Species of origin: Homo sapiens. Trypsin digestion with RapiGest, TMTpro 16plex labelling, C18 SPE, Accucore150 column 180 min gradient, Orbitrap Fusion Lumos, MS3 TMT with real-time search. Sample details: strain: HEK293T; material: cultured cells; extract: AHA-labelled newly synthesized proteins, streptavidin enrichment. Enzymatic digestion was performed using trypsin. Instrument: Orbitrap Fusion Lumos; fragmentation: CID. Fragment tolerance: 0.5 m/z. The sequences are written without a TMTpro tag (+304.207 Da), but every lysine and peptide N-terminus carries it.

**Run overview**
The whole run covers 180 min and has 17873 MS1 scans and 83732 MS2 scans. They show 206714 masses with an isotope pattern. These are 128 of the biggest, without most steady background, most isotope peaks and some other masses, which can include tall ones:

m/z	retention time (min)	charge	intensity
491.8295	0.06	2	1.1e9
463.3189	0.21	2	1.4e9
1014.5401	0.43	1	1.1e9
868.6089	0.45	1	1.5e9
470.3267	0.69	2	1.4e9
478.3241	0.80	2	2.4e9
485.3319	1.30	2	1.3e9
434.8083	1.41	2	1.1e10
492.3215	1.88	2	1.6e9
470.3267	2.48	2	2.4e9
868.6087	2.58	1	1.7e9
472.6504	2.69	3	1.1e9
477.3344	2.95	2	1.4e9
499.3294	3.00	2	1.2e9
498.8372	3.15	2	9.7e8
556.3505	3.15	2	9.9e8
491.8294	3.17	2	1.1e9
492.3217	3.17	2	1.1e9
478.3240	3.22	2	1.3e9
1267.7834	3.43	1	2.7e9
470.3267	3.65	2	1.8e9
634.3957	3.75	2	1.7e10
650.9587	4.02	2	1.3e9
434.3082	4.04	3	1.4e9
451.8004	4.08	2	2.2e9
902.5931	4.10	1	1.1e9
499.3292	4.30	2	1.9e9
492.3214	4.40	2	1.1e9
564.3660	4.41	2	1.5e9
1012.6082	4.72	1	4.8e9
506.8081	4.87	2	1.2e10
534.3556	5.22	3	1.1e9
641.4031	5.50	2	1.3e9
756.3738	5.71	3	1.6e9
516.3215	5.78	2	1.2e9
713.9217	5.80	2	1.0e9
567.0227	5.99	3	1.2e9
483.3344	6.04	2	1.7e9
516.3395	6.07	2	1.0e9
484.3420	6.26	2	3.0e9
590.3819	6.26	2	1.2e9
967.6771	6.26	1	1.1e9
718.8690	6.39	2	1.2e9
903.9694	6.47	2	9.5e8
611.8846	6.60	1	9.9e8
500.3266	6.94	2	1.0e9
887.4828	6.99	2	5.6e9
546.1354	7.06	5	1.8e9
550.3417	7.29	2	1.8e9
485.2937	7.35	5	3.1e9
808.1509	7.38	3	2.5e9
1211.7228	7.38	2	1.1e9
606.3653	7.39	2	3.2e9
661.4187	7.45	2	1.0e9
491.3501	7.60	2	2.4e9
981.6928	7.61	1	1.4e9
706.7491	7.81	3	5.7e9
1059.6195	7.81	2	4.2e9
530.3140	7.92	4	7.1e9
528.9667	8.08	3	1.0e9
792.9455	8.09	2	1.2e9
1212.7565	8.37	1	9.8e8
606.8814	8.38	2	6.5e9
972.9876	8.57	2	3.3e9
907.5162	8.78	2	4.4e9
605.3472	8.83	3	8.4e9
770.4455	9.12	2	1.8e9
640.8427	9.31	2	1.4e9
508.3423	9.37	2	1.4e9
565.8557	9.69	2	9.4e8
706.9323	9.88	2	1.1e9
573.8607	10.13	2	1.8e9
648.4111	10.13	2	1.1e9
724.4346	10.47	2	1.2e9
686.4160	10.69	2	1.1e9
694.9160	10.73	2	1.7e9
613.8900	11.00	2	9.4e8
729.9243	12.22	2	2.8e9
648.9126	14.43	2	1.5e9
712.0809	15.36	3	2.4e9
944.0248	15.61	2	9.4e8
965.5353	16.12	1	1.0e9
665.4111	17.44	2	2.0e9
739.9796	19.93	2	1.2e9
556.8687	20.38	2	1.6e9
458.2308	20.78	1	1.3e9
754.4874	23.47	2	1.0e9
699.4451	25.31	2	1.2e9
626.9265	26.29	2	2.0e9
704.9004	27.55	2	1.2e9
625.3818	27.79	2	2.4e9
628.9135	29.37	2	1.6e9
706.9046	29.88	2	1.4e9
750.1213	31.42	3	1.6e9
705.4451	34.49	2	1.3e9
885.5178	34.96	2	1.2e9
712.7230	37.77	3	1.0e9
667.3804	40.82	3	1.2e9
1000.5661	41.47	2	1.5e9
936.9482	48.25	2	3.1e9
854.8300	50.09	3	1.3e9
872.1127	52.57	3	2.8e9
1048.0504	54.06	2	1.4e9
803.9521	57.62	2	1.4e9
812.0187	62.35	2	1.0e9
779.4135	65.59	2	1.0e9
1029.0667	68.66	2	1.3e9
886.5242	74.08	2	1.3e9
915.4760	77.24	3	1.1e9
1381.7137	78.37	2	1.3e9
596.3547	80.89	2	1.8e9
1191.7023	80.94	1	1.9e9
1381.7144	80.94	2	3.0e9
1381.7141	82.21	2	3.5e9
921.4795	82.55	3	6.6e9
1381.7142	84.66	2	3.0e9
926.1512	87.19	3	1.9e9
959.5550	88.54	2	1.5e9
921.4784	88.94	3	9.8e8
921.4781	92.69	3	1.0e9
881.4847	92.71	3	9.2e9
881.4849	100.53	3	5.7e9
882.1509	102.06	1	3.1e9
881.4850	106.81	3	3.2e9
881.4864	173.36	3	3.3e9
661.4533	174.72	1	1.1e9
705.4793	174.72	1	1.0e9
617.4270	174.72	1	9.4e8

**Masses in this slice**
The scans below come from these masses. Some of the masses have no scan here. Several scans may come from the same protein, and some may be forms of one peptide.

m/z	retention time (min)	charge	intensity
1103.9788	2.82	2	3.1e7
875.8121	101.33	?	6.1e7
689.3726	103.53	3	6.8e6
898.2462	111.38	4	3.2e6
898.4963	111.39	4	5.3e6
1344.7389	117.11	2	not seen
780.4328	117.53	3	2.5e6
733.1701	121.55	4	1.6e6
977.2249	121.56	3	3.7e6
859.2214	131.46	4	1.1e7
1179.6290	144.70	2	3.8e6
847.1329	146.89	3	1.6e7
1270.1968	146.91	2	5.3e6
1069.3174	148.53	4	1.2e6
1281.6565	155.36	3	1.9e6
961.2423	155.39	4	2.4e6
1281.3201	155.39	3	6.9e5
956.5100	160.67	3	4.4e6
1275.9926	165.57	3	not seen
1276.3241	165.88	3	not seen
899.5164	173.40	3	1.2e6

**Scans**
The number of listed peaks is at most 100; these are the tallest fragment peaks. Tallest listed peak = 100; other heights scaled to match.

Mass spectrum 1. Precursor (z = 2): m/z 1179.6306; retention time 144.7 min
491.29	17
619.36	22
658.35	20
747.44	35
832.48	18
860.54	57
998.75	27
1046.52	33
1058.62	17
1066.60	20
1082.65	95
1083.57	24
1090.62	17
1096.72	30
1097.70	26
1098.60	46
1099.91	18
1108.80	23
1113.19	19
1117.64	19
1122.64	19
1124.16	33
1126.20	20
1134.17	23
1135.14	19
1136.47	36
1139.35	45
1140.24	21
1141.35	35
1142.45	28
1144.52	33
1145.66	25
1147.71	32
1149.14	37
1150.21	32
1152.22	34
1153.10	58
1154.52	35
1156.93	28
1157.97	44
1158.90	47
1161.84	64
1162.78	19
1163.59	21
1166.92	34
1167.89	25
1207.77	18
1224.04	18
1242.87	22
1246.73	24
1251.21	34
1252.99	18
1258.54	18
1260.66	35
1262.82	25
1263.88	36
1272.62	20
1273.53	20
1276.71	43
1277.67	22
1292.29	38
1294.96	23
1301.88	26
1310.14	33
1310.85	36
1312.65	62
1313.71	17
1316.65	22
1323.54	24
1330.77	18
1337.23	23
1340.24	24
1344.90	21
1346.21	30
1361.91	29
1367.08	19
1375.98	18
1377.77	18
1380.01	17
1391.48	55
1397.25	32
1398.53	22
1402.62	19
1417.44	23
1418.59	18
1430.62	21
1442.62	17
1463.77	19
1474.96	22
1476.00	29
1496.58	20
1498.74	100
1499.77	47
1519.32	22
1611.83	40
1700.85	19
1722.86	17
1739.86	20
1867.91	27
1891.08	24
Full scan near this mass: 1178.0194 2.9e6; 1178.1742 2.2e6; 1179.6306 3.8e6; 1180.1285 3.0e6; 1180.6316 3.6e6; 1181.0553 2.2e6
Ranked matches:
1) WQQLWETPTLLWEAPR	0.99
Protein: Lipase maturation factor 2 (LMF2, Q9BU23)
Explained peaks: 658.35 [y5]; 1082.65 [y9]; 1312.65 [y11]; 1498.74 [y12]; 1611.83 [y13]; 1739.86 [y14]; 1867.91 [y15]; 491.29 [b1]; 619.36 [b2]; 747.44 [b3]; 860.54 [b4]; 1046.52 [b5]; 1276.71 [b7]; 1700.85 [b11]; 1722.86 [y14-NH3]; 832.48 [a4]; 1083.57 [y9 13C]; 1277.67 [b7 13C]; 1313.71 [y11 13C]; 1499.77 [y12 13C]

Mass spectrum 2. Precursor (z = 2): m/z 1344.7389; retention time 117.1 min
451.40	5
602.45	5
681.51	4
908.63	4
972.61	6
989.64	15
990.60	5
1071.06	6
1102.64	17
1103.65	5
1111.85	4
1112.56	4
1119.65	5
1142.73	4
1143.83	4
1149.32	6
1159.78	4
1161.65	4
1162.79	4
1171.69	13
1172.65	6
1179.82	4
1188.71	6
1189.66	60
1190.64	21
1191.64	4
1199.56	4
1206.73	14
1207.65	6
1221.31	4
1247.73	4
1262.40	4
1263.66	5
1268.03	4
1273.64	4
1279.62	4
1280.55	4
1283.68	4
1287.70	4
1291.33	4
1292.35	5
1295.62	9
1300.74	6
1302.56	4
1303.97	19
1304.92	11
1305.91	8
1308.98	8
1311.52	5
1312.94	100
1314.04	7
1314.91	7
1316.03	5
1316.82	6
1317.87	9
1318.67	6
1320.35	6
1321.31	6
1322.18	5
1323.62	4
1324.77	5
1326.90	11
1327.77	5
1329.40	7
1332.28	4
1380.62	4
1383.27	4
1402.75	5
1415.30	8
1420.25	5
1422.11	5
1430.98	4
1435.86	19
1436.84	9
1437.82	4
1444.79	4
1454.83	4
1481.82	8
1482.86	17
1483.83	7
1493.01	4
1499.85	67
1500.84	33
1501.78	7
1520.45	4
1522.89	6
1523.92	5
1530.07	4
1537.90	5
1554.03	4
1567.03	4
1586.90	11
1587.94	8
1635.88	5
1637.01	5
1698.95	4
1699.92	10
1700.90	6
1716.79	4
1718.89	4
Ranked matches:
1) SPITGNDLSPPVSFNLM(ox)FK	0.90
Protein: Glycine--tRNA ligase (GARS1, P41250)
Explained peaks: 451.40 [y1]; 1119.65 [y6]; 1206.73 [y7]; 1402.75 [y9]; 1499.85 [y10]; 1586.90 [y11]; 602.45 [b3]; 989.64 [b7]; 1102.64 [b8]; 1189.66 [b9]; 1482.86 [b12]; 1188.71 [y7-H2O]; 1287.70 [y8-H2O]; 1481.82 [y10-H2O]; 1171.69 [b9-H2O]; 1698.95 [b14-H2O]; 1161.65 [a9]; 1454.83 [a12]; 1699.92 [y12 or b14-NH3]; 990.60 [b7 13C]; 1103.65 [b8 13C]; 1190.64 [b9 13C]; 1207.65 [y7 13C]; 1483.83 [b12 13C]; 1500.84 [y10 13C]; 1587.94 [y11 13C]

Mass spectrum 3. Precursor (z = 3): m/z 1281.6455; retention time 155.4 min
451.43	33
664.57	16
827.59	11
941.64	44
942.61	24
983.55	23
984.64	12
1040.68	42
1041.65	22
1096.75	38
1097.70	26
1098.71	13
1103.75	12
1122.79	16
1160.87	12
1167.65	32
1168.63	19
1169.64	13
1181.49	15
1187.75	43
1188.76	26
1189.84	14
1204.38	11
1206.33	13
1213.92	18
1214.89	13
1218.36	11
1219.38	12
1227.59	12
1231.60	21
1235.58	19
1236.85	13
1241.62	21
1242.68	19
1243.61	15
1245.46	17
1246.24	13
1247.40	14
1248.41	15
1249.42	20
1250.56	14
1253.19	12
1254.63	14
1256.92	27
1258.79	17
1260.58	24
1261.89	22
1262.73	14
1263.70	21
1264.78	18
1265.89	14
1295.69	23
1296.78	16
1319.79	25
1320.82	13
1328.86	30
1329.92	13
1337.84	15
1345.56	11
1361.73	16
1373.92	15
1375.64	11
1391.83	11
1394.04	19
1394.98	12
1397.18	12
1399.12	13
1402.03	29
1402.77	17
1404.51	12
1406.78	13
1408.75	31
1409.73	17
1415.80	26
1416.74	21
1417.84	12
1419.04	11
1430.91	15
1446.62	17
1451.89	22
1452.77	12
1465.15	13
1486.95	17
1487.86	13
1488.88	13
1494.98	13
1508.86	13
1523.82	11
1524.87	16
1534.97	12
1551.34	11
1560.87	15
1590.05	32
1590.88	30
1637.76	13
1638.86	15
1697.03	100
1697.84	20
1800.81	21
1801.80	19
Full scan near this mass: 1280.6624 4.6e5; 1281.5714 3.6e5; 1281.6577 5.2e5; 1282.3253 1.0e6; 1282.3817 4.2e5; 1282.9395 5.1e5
Ranked matches:
1) SEM(ox)ESVLAQLDNYGQ(deam)QELADLFVNYNVK	0.35
2) SEM(ox)ESVLAQLDNYGQQ(deam)ELADLFVNYNVK	0.35
3) SEM(ox)ESVLAQLDN(deam)YGQQELADLFVNYNVK	0.20
4) SEM(ox)ESVLAQ(deam)LDNYGQQELADLFVNYNVK	0.05
Same sequence; the site is what is uncertain.
Protein: Glycine--tRNA ligase (GARS1, P41250)
Explained peaks, assuming the first: 451.43 [y1]; 664.57 [y3]; 827.59 [y4]; 941.64 [y5]; 1040.68 [y6]; 1187.75 [y7]; 1415.80 [y9]; 1486.95 [y10]; 1103.75 [y16(2+)]; 1160.87 [y17(2+)]; 1218.36 [y18(2+)]; 1430.91 [y22(2+)]; 983.55 [b6]; 1096.75 [b7]; 1167.65 [b8]; 1295.69 [b9]; 1408.75 [b10]; 1122.79 [b17(2+)]; 1328.86 [b21(2+)]; 1451.89 [b23(2+)]; 1508.86 [b24(2+)]; 1590.05 [b25(2+)]; 1697.03 [b27(2+)]; 1523.82 [b11 or y24(2+)]; 942.61 [y5 13C]; 984.64 [b6 13C]; 1041.65 [y6 13C]; 1097.70 [b7 13C]; 1168.63 [b8 13C]; 1188.76 [y7 13C]; 1296.78 [b9 13C]; 1409.73 [b10 13C]; 1416.74 [y9 13C]; 1487.86 [y10 13C]

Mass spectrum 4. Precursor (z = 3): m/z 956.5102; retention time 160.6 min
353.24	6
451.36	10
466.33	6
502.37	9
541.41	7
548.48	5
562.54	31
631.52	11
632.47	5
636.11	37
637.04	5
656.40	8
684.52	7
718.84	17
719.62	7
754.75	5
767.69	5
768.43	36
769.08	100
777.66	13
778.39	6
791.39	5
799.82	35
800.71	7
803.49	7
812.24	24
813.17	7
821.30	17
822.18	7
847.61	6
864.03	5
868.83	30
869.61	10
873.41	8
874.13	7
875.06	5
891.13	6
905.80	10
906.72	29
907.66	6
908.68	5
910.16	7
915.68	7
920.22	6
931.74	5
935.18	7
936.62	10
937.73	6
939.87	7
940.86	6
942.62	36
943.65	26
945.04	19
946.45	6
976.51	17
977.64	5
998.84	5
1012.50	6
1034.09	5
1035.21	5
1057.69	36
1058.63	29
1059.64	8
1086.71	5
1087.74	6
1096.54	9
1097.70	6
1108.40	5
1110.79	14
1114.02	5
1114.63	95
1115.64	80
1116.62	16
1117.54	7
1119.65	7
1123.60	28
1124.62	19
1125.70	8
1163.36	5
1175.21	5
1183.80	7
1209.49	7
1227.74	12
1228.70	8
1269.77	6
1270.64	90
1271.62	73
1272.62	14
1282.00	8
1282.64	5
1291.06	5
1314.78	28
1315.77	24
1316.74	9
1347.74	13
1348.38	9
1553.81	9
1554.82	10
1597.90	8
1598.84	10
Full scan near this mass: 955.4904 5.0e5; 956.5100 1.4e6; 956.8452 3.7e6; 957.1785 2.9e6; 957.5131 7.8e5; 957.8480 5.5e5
Ranked matches:
1) QWVEEFFPSVSLGDPTLETLLR	0.99
Protein: Lipase maturation factor 2 (LMF2, Q9BU23)
Explained peaks: 502.37 [y4]; 631.52 [y5]; 942.62 [y8]; 1057.69 [y9]; 1114.63 [y10]; 1227.74 [y11]; 1314.78 [y12]; 1597.90 [y15]; 799.82 [y15(2+)]; 873.41 [y16(2+)]; 847.61 [b4]; 976.51 [b5]; 1123.60 [b6]; 562.54 [b6(2+)]; 1270.64 [b7]; 636.11 [b7(2+)]; 1553.81 [b10]; 777.66 [b10(2+)]; 821.30 [b11(2+)]; 1183.80 [b18(2+)]; 1096.54 [y10-H2O]; 812.24 [b11-H2O(2+)]; 868.83 [b12-H2O(2+)]; 632.47 [y5 13C]; 943.65 [y8 13C]; 977.64 [b5 13C]; 1058.63 [y9 13C]; 1115.64 [y10 13C]; 1124.62 [b6 13C]; 1228.70 [y11 13C]; 1271.62 [b7 13C]; 1315.77 [y12 13C]; 1554.82 [b10 13C]

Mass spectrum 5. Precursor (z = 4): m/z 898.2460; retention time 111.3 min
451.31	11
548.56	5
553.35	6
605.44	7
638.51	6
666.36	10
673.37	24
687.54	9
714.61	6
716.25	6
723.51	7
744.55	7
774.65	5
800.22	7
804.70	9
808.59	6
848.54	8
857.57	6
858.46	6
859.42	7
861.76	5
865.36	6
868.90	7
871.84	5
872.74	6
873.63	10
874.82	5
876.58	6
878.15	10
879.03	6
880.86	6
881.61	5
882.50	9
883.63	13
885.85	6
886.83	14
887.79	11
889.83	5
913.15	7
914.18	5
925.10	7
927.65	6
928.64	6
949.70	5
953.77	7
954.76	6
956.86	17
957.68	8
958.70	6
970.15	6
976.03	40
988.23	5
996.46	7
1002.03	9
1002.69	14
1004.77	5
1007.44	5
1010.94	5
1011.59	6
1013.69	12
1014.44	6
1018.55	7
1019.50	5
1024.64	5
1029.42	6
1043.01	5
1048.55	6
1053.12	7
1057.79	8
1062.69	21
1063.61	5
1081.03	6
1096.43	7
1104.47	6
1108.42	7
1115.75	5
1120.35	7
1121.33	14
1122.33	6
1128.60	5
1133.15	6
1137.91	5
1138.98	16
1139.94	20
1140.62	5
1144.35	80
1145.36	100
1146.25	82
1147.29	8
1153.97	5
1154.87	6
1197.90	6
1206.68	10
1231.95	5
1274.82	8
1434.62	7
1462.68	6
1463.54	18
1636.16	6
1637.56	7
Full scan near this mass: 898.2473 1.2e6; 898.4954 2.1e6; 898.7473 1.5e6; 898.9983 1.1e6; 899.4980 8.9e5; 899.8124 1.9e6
Ranked matches:
1) TFIGPGGNMPGYLRPETAQGIFLNFKR	0.99
Protein: Glycine--tRNA ligase (GARS1, P41250)
Explained peaks: 1128.60 [y6]; 913.15 [y13(2+)]; 1206.68 [y18(2+)]; 804.70 [y18(3+)]; 956.86 [y23(3+)]; 1062.69 [y26(3+)]; 553.35 [b2]; 666.36 [b3]; 723.51 [b4]; 1048.55 [b8]; 883.63 [b14(2+)]; 638.51 [a3]

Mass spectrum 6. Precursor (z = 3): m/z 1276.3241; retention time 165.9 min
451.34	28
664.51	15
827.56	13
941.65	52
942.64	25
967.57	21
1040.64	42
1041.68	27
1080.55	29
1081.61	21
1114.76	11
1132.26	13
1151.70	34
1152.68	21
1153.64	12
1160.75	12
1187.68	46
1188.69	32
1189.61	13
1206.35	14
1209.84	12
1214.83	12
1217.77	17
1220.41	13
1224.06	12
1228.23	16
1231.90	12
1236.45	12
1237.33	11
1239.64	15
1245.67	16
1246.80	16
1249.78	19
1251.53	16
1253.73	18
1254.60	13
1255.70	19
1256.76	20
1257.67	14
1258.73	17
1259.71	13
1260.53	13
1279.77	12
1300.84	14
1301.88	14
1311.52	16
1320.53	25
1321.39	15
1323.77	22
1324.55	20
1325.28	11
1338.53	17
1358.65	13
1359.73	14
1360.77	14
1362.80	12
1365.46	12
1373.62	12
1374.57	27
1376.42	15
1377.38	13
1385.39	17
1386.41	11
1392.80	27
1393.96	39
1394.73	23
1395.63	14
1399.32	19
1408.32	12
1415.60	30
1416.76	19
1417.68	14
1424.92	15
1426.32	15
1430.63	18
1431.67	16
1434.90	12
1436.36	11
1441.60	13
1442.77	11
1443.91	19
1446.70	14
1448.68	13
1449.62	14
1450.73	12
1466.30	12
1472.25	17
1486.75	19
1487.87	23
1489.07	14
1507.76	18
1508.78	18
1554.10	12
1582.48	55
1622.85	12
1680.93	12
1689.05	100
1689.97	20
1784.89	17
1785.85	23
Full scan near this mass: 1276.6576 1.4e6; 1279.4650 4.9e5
Ranked matches:
1) SEMESVLAQLDN(deam)YGQQELADLFVNYNVK	0.50
2) SEMESVLAQLDNYGQQ(deam)ELADLFVNYNVK	0.20
3) SEMESVLAQLDNYGQ(deam)QELADLFVNYNVK	0.20
Same sequence; the site is what is uncertain.
Protein: Glycine--tRNA ligase (GARS1, P41250)
Explained peaks, assuming the first: 451.34 [y1]; 664.51 [y3]; 827.56 [y4]; 941.65 [y5]; 1040.64 [y6]; 1187.68 [y7]; 1300.84 [y8]; 1486.75 [y10]; 1160.75 [y17(2+)]; 967.57 [b6]; 1080.55 [b7]; 1151.70 [b8]; 1279.77 [b9]; 1392.80 [b10]; 1507.76 [b11]; 1622.85 [b12]; 1785.85 [b13]; 1114.76 [b17(2+)]; 1393.96 [b22(2+)]; 1443.91 [b23(2+)]; 1582.48 [b25(2+)]; 1689.05 [b27(2+)]; 1434.90 [b23-H2O(2+)]; 942.64 [y5 13C]; 1041.68 [y6 13C]; 1081.61 [b7 13C]; 1152.68 [b8 13C]; 1188.69 [y7 13C]; 1301.88 [y8 13C]; 1508.78 [b11 13C]

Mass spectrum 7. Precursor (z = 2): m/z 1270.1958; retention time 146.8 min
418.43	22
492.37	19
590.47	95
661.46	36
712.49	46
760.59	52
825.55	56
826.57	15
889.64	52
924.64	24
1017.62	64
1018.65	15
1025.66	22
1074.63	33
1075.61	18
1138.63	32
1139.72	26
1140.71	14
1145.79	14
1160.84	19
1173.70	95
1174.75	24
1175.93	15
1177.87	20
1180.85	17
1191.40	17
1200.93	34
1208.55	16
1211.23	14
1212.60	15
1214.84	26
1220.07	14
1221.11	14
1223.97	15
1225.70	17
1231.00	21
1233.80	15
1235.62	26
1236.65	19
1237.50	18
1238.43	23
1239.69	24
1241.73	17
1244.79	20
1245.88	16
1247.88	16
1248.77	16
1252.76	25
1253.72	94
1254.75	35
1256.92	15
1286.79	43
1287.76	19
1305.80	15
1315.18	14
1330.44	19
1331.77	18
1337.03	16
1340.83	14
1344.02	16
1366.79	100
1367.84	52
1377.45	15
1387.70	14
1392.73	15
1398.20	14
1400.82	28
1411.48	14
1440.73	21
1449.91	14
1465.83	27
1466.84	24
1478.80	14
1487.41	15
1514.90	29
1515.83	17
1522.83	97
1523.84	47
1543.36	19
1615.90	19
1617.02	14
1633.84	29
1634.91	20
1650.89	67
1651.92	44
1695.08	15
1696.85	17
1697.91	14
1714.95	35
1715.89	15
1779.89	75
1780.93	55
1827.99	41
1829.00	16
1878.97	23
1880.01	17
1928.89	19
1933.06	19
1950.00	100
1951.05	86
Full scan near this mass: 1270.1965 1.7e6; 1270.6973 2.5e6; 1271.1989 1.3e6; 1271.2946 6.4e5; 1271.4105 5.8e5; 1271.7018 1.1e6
Ranked matches:
1) LGDAVEQGVINNTVLGYFIGR	0.99
Protein: Glycine--tRNA ligase (GARS1, P41250)
Explained peaks: 492.37 [y4]; 712.49 [y6]; 825.55 [y7]; 924.64 [y8]; 1025.66 [y9]; 1139.72 [y10]; 1253.72 [y11]; 1366.79 [y12]; 1465.83 [y13]; 1522.83 [y14]; 1650.89 [y15]; 1779.89 [y16]; 1878.97 [y17]; 1950.00 [y18]; 418.43 [b1]; 590.47 [b3]; 661.46 [b4]; 760.59 [b5]; 889.64 [b6]; 1017.62 [b7]; 1074.63 [b8]; 1173.70 [b9]; 1286.79 [b10]; 1400.82 [b11]; 1514.90 [b12]; 1615.90 [b13]; 1714.95 [b14]; 1827.99 [b15]; 1933.06 [y18-NH3]; 1145.79 [a9]; 826.57 [y7 13C]; 1018.65 [b7 13C]; 1075.61 [b8 13C]; 1140.71 [y10 13C]; 1174.75 [b9 13C]; 1254.75 [y11 13C]; 1287.76 [b10 13C]; 1367.84 [y12 13C]; 1466.84 [y13 13C]; 1515.83 [b12 13C]; 1523.84 [y14 13C]; 1617.02 [b13 13C]; 1651.92 [y15 13C]; 1715.89 [b14 13C]; 1780.93 [y16 13C]; 1829.00 [b15 13C]; 1880.01 [y17 13C]; 1951.05 [y18 13C]

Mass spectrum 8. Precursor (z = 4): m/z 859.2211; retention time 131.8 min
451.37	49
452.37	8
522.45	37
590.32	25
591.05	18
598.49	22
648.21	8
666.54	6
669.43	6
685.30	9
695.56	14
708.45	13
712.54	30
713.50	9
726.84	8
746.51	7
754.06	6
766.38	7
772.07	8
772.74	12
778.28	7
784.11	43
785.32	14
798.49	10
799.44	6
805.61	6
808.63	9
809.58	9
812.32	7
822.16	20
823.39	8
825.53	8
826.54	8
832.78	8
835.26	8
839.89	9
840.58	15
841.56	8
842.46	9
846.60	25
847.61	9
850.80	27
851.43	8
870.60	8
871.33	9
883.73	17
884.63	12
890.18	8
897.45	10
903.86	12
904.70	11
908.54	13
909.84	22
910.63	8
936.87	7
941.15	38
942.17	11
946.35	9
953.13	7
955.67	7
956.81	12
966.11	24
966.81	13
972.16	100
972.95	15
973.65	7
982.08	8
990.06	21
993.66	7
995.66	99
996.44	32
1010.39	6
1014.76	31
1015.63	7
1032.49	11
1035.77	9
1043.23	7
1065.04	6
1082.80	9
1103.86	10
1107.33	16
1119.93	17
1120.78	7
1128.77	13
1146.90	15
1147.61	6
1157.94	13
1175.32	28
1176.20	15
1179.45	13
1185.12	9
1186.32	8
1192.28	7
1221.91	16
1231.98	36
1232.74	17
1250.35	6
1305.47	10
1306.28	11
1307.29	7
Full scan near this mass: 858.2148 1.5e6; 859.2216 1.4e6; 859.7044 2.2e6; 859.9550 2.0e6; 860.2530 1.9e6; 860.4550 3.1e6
Compared with scan 5, this peptide measures about 156.10 Da lighter. Recurring here: that scan's b3 and b14(2+). Shifted by that mass, divided by the ion's charge: that scan's y13(2+) to 835.26 (y12(2+) here).
Ranked matches:
1) TFIGPGGNMPGYLRPETAQGIFLNFK	0.99
Protein: Glycine--tRNA ligase (GARS1, P41250)
Explained peaks: 451.37 [y1]; 598.49 [y2]; 712.54 [y3]; 825.53 [y4]; 835.26 [y12(2+)]; 666.54 [b3]; 805.61 [b13(2+)]; 883.73 [b14(2+)]; 1082.80 [b18(2+)]; 1146.90 [b19(2+)]; 1175.32 [b20(2+)]; 1231.98 [b21(2+)]; 1305.47 [b22(2+)]; 452.37 [y1 13C]; 713.50 [y3 13C]

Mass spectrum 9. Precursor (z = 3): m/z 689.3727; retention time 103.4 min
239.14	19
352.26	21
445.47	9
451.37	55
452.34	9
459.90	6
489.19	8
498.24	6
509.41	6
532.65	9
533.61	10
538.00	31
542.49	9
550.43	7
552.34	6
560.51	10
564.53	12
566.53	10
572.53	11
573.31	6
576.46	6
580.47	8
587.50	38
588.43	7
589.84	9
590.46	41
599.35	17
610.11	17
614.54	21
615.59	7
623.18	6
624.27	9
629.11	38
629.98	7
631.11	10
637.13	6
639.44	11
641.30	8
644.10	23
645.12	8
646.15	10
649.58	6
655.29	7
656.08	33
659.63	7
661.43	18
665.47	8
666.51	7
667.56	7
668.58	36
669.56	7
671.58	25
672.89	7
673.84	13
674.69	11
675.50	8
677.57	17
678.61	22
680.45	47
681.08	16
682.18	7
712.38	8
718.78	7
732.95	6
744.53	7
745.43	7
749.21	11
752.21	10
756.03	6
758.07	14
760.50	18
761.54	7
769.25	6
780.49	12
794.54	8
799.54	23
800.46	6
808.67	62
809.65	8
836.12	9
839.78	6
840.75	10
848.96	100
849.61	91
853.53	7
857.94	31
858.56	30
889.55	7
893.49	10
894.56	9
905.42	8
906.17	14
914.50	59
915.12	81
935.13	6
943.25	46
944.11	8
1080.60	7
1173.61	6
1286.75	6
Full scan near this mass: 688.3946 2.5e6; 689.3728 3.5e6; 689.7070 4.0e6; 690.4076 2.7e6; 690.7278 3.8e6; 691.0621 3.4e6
Compared with scan 7, the neutral mass is about 473.28 Da lighter. Recurring here: scan 7's b3, b4, b5, b6, b9 and b10. Moved by the same mass: scan 7's y6 to 239.14 (y2 here), y7 to 352.26 (y3 here), y8 to 451.37 (y4 here), y9 to 552.34 (y5 here), y11 to 780.49 (y7 here).
Ranked matches:
1) LGDAVEQGVINNTVLGY	0.90
Protein: Glycine--tRNA ligase (GARS1, P41250)
Explained peaks: 239.14 [y2]; 352.26 [y3]; 451.37 [y4]; 552.34 [y5]; 780.49 [y7]; 893.49 [y8]; 590.46 [b3]; 661.43 [b4]; 760.50 [b5]; 889.55 [b6]; 445.47 [b6(2+)]; 538.00 [b8(2+)]; 1173.61 [b9]; 587.50 [b9(2+)]; 1286.75 [b10]; 644.10 [b10(2+)]; 758.07 [b12(2+)]; 808.67 [b13(2+)]; 857.94 [b14(2+)]; 914.50 [b15(2+)]; 943.25 [b16(2+)]; 799.54 [b13-H2O(2+)]; 848.96 [b14-H2O(2+)]; 452.34 [y4 13C]; 761.54 [b5 13C]

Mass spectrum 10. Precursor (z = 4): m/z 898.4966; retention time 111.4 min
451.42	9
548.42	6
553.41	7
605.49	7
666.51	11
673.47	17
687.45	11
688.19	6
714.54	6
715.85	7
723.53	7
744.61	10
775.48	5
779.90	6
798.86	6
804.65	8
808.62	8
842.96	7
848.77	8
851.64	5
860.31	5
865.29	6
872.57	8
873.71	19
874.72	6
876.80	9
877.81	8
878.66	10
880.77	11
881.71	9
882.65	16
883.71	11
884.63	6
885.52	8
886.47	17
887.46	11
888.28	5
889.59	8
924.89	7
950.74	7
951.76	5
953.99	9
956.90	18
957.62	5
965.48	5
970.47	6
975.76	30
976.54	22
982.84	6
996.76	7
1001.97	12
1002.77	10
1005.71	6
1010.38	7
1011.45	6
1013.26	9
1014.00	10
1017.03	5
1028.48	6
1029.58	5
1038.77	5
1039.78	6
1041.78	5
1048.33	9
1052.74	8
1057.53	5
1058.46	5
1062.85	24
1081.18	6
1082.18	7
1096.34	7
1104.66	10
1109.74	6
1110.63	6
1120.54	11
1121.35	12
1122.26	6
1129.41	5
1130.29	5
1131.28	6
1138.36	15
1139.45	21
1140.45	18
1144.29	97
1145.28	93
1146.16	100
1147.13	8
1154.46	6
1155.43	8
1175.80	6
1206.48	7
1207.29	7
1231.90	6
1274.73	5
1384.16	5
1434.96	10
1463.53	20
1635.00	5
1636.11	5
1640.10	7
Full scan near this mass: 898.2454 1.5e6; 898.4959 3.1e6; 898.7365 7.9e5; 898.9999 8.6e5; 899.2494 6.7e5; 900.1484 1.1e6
Ranked matches:
1) TFIGPGGNMPGYLRPETAQGIFLNFKR isolated at M+1	0.40
2) TFIGPGGNMPGYLRPETAQ(deam)GIFLNFKR	0.25
3) TFIGPGGNMPGYLRPETAQGIFLN(deam)FKR	0.20
Protein: Glycine--tRNA ligase (GARS1, P41250), if the peptide is right
Explained peaks, assuming the first: 886.47 [y20(3+)]; 956.90 [y23(3+)]; 975.76 [y24(3+)]; 1013.26 [y25(3+)]; 553.41 [b2]; 666.51 [b3]; 723.53 [b4]; 996.76 [b16(2+)]; 1146.16 [b19(2+)]; 1139.45 [b26(3+)]

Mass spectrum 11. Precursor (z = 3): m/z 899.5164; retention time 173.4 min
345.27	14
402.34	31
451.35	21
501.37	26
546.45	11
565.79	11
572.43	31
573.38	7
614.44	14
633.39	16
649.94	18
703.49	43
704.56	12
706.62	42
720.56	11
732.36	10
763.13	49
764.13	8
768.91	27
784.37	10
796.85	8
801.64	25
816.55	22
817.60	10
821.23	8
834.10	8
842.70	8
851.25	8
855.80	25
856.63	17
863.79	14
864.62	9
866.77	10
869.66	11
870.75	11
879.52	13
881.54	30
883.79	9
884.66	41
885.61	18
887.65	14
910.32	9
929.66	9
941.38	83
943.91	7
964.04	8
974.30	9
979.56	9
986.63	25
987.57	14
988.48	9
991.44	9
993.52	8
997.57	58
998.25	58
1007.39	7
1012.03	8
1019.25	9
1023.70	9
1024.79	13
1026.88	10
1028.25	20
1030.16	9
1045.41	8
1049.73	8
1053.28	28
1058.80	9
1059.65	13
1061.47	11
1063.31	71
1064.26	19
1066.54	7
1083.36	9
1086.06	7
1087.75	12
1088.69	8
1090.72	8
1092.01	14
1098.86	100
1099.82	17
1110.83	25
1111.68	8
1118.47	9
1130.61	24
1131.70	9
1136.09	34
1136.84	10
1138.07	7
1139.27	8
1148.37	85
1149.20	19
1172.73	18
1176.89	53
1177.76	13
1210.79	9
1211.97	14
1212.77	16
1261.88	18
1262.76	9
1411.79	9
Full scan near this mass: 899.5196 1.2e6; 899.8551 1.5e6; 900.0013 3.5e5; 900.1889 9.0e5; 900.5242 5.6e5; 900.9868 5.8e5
Ranked matches:
1) SQLSPLEAPALLWGLLMAVGAVR	0.90
Protein: Lipase maturation factor 2 (LMF2, Q9BU23)
Explained peaks: 345.27 [y3]; 402.34 [y4]; 501.37 [y5]; 572.43 [y6]; 703.49 [y7]; 816.55 [y8]; 929.66 [y9]; 986.63 [y10]; 1172.73 [y11]; 784.37 [y15(2+)]; 633.39 [b3]; 720.56 [b4]; 1059.65 [b7]; 1130.61 [b8]; 1411.79 [b11]; 706.62 [b11(2+)]; 763.13 [b12(2+)]; 941.38 [b15(2+)]; 997.57 [b16(2+)]; 1063.31 [b17(2+)]; 1098.86 [b18(2+)]; 1148.37 [b19(2+)]; 1176.89 [b20(2+)]; 1261.88 [b22(2+)]; 573.38 [y6 13C]; 704.56 [y7 13C]; 987.57 [y10 13C]; 1131.70 [b8 13C]

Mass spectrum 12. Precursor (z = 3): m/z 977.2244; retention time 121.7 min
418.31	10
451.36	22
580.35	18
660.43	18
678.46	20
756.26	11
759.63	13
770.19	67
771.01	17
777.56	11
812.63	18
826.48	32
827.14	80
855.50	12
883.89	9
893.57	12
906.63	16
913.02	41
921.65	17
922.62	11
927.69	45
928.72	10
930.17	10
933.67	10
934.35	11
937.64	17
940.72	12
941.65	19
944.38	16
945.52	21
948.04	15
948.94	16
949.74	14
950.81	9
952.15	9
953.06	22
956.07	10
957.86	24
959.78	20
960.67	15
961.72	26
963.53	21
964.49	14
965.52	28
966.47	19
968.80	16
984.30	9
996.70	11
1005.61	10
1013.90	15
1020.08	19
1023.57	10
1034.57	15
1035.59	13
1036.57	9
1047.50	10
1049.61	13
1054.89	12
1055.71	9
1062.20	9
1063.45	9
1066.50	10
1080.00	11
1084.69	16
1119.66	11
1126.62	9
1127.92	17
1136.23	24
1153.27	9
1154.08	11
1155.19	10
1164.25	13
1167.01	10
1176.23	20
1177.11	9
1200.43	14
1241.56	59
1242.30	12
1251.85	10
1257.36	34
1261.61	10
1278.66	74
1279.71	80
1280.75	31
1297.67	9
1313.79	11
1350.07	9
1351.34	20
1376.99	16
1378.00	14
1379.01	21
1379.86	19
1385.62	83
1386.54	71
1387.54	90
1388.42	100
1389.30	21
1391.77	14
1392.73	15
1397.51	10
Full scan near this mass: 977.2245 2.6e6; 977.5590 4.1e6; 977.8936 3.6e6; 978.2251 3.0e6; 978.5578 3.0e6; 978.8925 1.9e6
Ranked matches:
1) LLEFNQGKLPFAAAQIGNSFR	0.99
Protein: Glycine--tRNA ligase (GARS1, P41250)
Explained peaks: 580.35 [y5]; 963.53 [y9]; 1034.57 [y10]; 1278.66 [y12]; 1391.77 [y13]; 913.02 [y14(2+)]; 1062.20 [y17(2+)]; 1200.43 [y19(2+)]; 418.31 [b1]; 660.43 [b3]; 921.65 [b5]; 1049.61 [b6]; 770.19 [b8(2+)]; 826.48 [b9(2+)]; 984.30 [b12(2+)]; 945.52 [y9-H2O]; 922.62 [b5 13C]; 964.49 [y9 13C]; 1035.59 [y10 13C]; 1392.73 [y13 13C]

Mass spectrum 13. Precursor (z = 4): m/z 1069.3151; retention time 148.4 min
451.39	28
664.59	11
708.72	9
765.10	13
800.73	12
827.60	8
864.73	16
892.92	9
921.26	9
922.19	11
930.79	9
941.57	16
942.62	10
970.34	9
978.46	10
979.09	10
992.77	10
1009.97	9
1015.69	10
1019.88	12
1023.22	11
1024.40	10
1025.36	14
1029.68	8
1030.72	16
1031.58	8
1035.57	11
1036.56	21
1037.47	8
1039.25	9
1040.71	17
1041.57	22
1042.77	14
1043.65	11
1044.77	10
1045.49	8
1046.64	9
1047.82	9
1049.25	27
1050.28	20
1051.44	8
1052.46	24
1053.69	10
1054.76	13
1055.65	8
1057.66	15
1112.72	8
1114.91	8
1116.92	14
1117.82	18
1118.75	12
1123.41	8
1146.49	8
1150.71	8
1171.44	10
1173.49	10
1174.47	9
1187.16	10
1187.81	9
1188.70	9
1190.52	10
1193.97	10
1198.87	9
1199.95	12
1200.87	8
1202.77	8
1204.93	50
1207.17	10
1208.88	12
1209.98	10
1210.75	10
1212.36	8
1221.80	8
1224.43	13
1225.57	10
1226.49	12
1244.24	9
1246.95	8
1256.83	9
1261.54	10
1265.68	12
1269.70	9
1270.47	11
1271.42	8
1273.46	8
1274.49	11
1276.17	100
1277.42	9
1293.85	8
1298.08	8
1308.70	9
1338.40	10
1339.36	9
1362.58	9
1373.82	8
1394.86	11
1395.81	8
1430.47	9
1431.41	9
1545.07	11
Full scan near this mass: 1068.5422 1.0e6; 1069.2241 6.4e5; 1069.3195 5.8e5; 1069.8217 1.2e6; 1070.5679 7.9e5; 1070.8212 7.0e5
Ranked matches:
1) KSEM(ox)ESVLAQLDNYGQQELADLFVNYNVK	0.99
Protein: Glycine--tRNA ligase (GARS1, P41250)
Explained peaks: 451.39 [y1]; 664.59 [y3]; 827.60 [y4]; 941.57 [y5]; 1040.71 [y6]; 1187.81 [y7]; 1274.49 [y19(2+)]; 1373.82 [y21(2+)]; 765.10 [b8(2+)]; 864.73 [b10(2+)]; 921.26 [b11(2+)]; 1035.57 [b13(2+)]; 1394.86 [b19(2+)]; 708.72 [b7(2+) or y9(2+)]; 800.73 [b9(2+) or y11(2+)]; 1338.40 [y20(2+) or b18(2+)]; 1430.47 [y22(2+) or b20(2+)]; 942.62 [y5 13C]

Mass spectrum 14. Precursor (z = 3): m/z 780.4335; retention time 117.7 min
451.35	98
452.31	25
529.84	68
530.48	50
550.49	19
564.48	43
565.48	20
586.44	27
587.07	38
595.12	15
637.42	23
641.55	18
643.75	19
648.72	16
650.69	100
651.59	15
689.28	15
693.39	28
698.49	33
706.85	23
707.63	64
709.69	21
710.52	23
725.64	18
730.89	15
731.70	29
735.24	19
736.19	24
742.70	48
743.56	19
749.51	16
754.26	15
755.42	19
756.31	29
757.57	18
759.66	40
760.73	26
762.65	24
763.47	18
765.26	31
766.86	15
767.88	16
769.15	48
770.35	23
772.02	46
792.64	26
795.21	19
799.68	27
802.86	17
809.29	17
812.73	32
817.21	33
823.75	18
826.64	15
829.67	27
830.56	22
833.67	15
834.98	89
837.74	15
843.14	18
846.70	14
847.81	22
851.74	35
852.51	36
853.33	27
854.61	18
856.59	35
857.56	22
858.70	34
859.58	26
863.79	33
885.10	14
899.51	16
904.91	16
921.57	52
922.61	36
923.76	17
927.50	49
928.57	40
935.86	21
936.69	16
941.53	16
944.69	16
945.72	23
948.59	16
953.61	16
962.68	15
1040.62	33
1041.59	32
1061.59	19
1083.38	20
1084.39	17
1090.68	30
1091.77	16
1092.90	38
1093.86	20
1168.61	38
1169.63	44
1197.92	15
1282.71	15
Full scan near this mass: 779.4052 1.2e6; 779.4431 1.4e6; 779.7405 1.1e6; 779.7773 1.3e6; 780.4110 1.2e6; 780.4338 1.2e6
Ranked matches:
1) LFGAVEHLQLANSYGLFR	0.99
Protein: Lipase maturation factor 2 (LMF2, Q9BU23)
Explained peaks: 856.59 [y7]; 927.50 [y8]; 1040.62 [y9]; 1168.61 [y10]; 693.39 [b4]; 921.57 [b6]; 529.84 [b7(2+)]; 650.69 [b9(2+)]; 706.85 [b10(2+)]; 742.70 [b11(2+)]; 799.68 [b12(2+)]; 843.14 [b13(2+)]; 1083.38 [b17(2+)]; 637.42 [y5-H2O]; 857.56 [y7 13C]; 922.61 [b6 13C]

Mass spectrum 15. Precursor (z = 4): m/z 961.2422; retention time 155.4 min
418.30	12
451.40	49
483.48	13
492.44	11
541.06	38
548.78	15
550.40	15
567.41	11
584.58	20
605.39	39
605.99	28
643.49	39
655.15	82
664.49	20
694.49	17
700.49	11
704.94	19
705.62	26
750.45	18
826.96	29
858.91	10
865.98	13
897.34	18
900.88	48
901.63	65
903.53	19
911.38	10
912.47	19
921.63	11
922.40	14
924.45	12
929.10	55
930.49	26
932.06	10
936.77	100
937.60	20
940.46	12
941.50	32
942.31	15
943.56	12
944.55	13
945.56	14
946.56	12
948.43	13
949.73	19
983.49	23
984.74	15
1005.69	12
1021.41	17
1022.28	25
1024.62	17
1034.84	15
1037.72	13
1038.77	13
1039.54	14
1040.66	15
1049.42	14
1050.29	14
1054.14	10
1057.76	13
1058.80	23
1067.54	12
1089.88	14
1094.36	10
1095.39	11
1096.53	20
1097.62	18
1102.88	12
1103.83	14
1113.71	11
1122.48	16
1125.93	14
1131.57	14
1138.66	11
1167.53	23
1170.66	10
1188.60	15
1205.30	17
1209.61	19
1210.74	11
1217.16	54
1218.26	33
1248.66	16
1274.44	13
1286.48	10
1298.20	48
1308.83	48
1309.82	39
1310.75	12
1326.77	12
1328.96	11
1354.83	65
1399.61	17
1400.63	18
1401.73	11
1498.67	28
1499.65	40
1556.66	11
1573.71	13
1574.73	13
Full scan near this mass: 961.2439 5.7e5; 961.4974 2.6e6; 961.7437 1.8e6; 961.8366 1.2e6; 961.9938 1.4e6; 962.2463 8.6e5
Compared with scan 13, the neutral mass is about 432.29 Da lighter. The peaks in common include that scan's y1, y3, y5, y6 and y19(2+).
Ranked matches:
1) SEM(ox)ESVLAQLDNYGQQELADLFVNYNVK	0.90
Protein: Glycine--tRNA ligase (GARS1, P41250)
Explained peaks: 451.40 [y1]; 550.40 [y2]; 664.49 [y3]; 941.50 [y5]; 1040.66 [y6]; 1274.44 [y19(2+)]; 983.49 [b6]; 1096.53 [b7]; 1167.53 [b8]; 1057.76 [b16(2+)]; 929.10 [y13(2+) or b14(2+)]; 942.31 [y5 13C]; 1097.62 [b7 13C]

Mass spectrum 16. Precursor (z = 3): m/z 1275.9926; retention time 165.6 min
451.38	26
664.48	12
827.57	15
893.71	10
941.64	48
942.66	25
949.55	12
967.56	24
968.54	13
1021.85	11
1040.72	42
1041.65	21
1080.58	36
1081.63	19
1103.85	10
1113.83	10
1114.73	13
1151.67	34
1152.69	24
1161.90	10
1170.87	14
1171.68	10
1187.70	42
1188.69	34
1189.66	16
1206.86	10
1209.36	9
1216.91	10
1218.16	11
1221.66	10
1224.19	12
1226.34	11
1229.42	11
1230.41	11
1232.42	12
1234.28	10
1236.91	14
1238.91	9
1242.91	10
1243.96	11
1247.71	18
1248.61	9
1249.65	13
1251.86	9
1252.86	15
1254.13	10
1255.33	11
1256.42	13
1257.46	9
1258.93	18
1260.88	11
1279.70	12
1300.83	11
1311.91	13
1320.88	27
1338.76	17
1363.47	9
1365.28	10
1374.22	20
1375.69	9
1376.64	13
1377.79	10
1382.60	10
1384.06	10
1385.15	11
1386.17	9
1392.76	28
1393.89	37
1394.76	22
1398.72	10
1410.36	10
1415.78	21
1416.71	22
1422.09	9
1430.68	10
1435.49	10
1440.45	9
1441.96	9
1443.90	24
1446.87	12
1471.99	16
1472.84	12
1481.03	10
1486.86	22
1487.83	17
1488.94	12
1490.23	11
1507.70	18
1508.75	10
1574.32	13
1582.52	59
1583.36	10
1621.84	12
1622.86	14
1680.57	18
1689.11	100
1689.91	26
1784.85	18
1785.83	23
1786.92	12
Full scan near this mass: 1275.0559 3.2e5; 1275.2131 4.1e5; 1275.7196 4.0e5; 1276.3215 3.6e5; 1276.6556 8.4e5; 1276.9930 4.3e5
Against scan 15, this peptide measures about 15.98 Da lighter. Shared peaks include that scan's y1, y3, y5 and y6. Shifted by that mass: that scan's b6 to 967.56, b7 to 1080.58, b8 to 1151.67.
Ranked matches:
1) SEMESVLAQLDNYGQQELADLFVNYNVK	0.90
Protein: Glycine--tRNA ligase (GARS1, P41250)
Explained peaks: 451.38 [y1]; 664.48 [y3]; 827.57 [y4]; 941.64 [y5]; 1040.72 [y6]; 1187.70 [y7]; 1300.83 [y8]; 1415.78 [y9]; 1486.86 [y10]; 1021.85 [y15(2+)]; 967.56 [b6]; 1080.58 [b7]; 1151.67 [b8]; 1279.70 [b9]; 1392.76 [b10]; 1621.84 [b12]; 1784.85 [b13]; 1170.87 [b18(2+)]; 1393.89 [b22(2+)]; 949.55 [b6-H2O]; 942.66 [y5 13C]; 968.54 [b6 13C]; 1041.65 [y6 13C]; 1081.63 [b7 13C]; 1152.69 [b8 13C]; 1188.69 [y7 13C]; 1416.71 [y9 13C]; 1487.83 [y10 13C]; 1622.86 [b12 13C]; 1785.83 [b13 13C]

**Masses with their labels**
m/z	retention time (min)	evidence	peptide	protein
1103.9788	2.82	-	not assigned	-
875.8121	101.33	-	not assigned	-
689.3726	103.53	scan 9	LGDAVEQGVINNTVLGY	GARS1
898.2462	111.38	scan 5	TFIGPGGNMPGYLRPETAQGIFLNFKR	GARS1
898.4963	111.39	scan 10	TFIGPGGNMPGYLRPETAQGIFLNFKR isolated at M+1 (only a guess)	GARS1, if the peptide is right
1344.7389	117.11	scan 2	SPITGNDLSPPVSFNLM(ox)FK	GARS1
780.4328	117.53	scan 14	LFGAVEHLQLANSYGLFR	LMF2
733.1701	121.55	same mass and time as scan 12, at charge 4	LLEFNQGKLPFAAAQIGNSFR	GARS1
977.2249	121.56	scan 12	LLEFNQGKLPFAAAQIGNSFR	GARS1
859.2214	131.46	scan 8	TFIGPGGNMPGYLRPETAQGIFLNFK	GARS1
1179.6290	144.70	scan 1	WQQLWETPTLLWEAPR	LMF2
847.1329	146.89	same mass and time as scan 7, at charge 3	LGDAVEQGVINNTVLGYFIGR	GARS1
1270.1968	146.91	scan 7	LGDAVEQGVINNTVLGYFIGR	GARS1
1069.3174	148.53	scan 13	KSEM(ox)ESVLAQLDNYGQQELADLFVNYNVK	GARS1
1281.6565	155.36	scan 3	SEM(ox)ESVLAQLDNYGQ(deam)QELADLFVNYNVK (site uncertain)	GARS1
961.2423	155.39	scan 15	SEM(ox)ESVLAQLDNYGQQELADLFVNYNVK	GARS1
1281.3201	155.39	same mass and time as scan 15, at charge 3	SEM(ox)ESVLAQLDNYGQQELADLFVNYNVK	GARS1
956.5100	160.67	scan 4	QWVEEFFPSVSLGDPTLETLLR	LMF2
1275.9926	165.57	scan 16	SEMESVLAQLDNYGQQELADLFVNYNVK	GARS1
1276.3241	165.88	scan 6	SEMESVLAQLDN(deam)YGQQELADLFVNYNVK (site uncertain)	GARS1
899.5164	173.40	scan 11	SQLSPLEAPALLWGLLMAVGAVR	LMF2

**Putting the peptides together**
- Scans 1, 4, 11 and 14: 4 peptides of Lipase maturation factor 2 (LMF2, Q9BU23). These scans cover residues 54-69, 439-456, 579-600 and 628-650 of its 707 residues.
- Scans 2, 3, 5, 6, 7, 8, 9, 12, 13, 15 and 16: 8 peptides of Glycine--tRNA ligase (GARS1, P41250). These scans cover residues 236-331 and 392-412 of its 739 residues. Scan 10 may belong here too.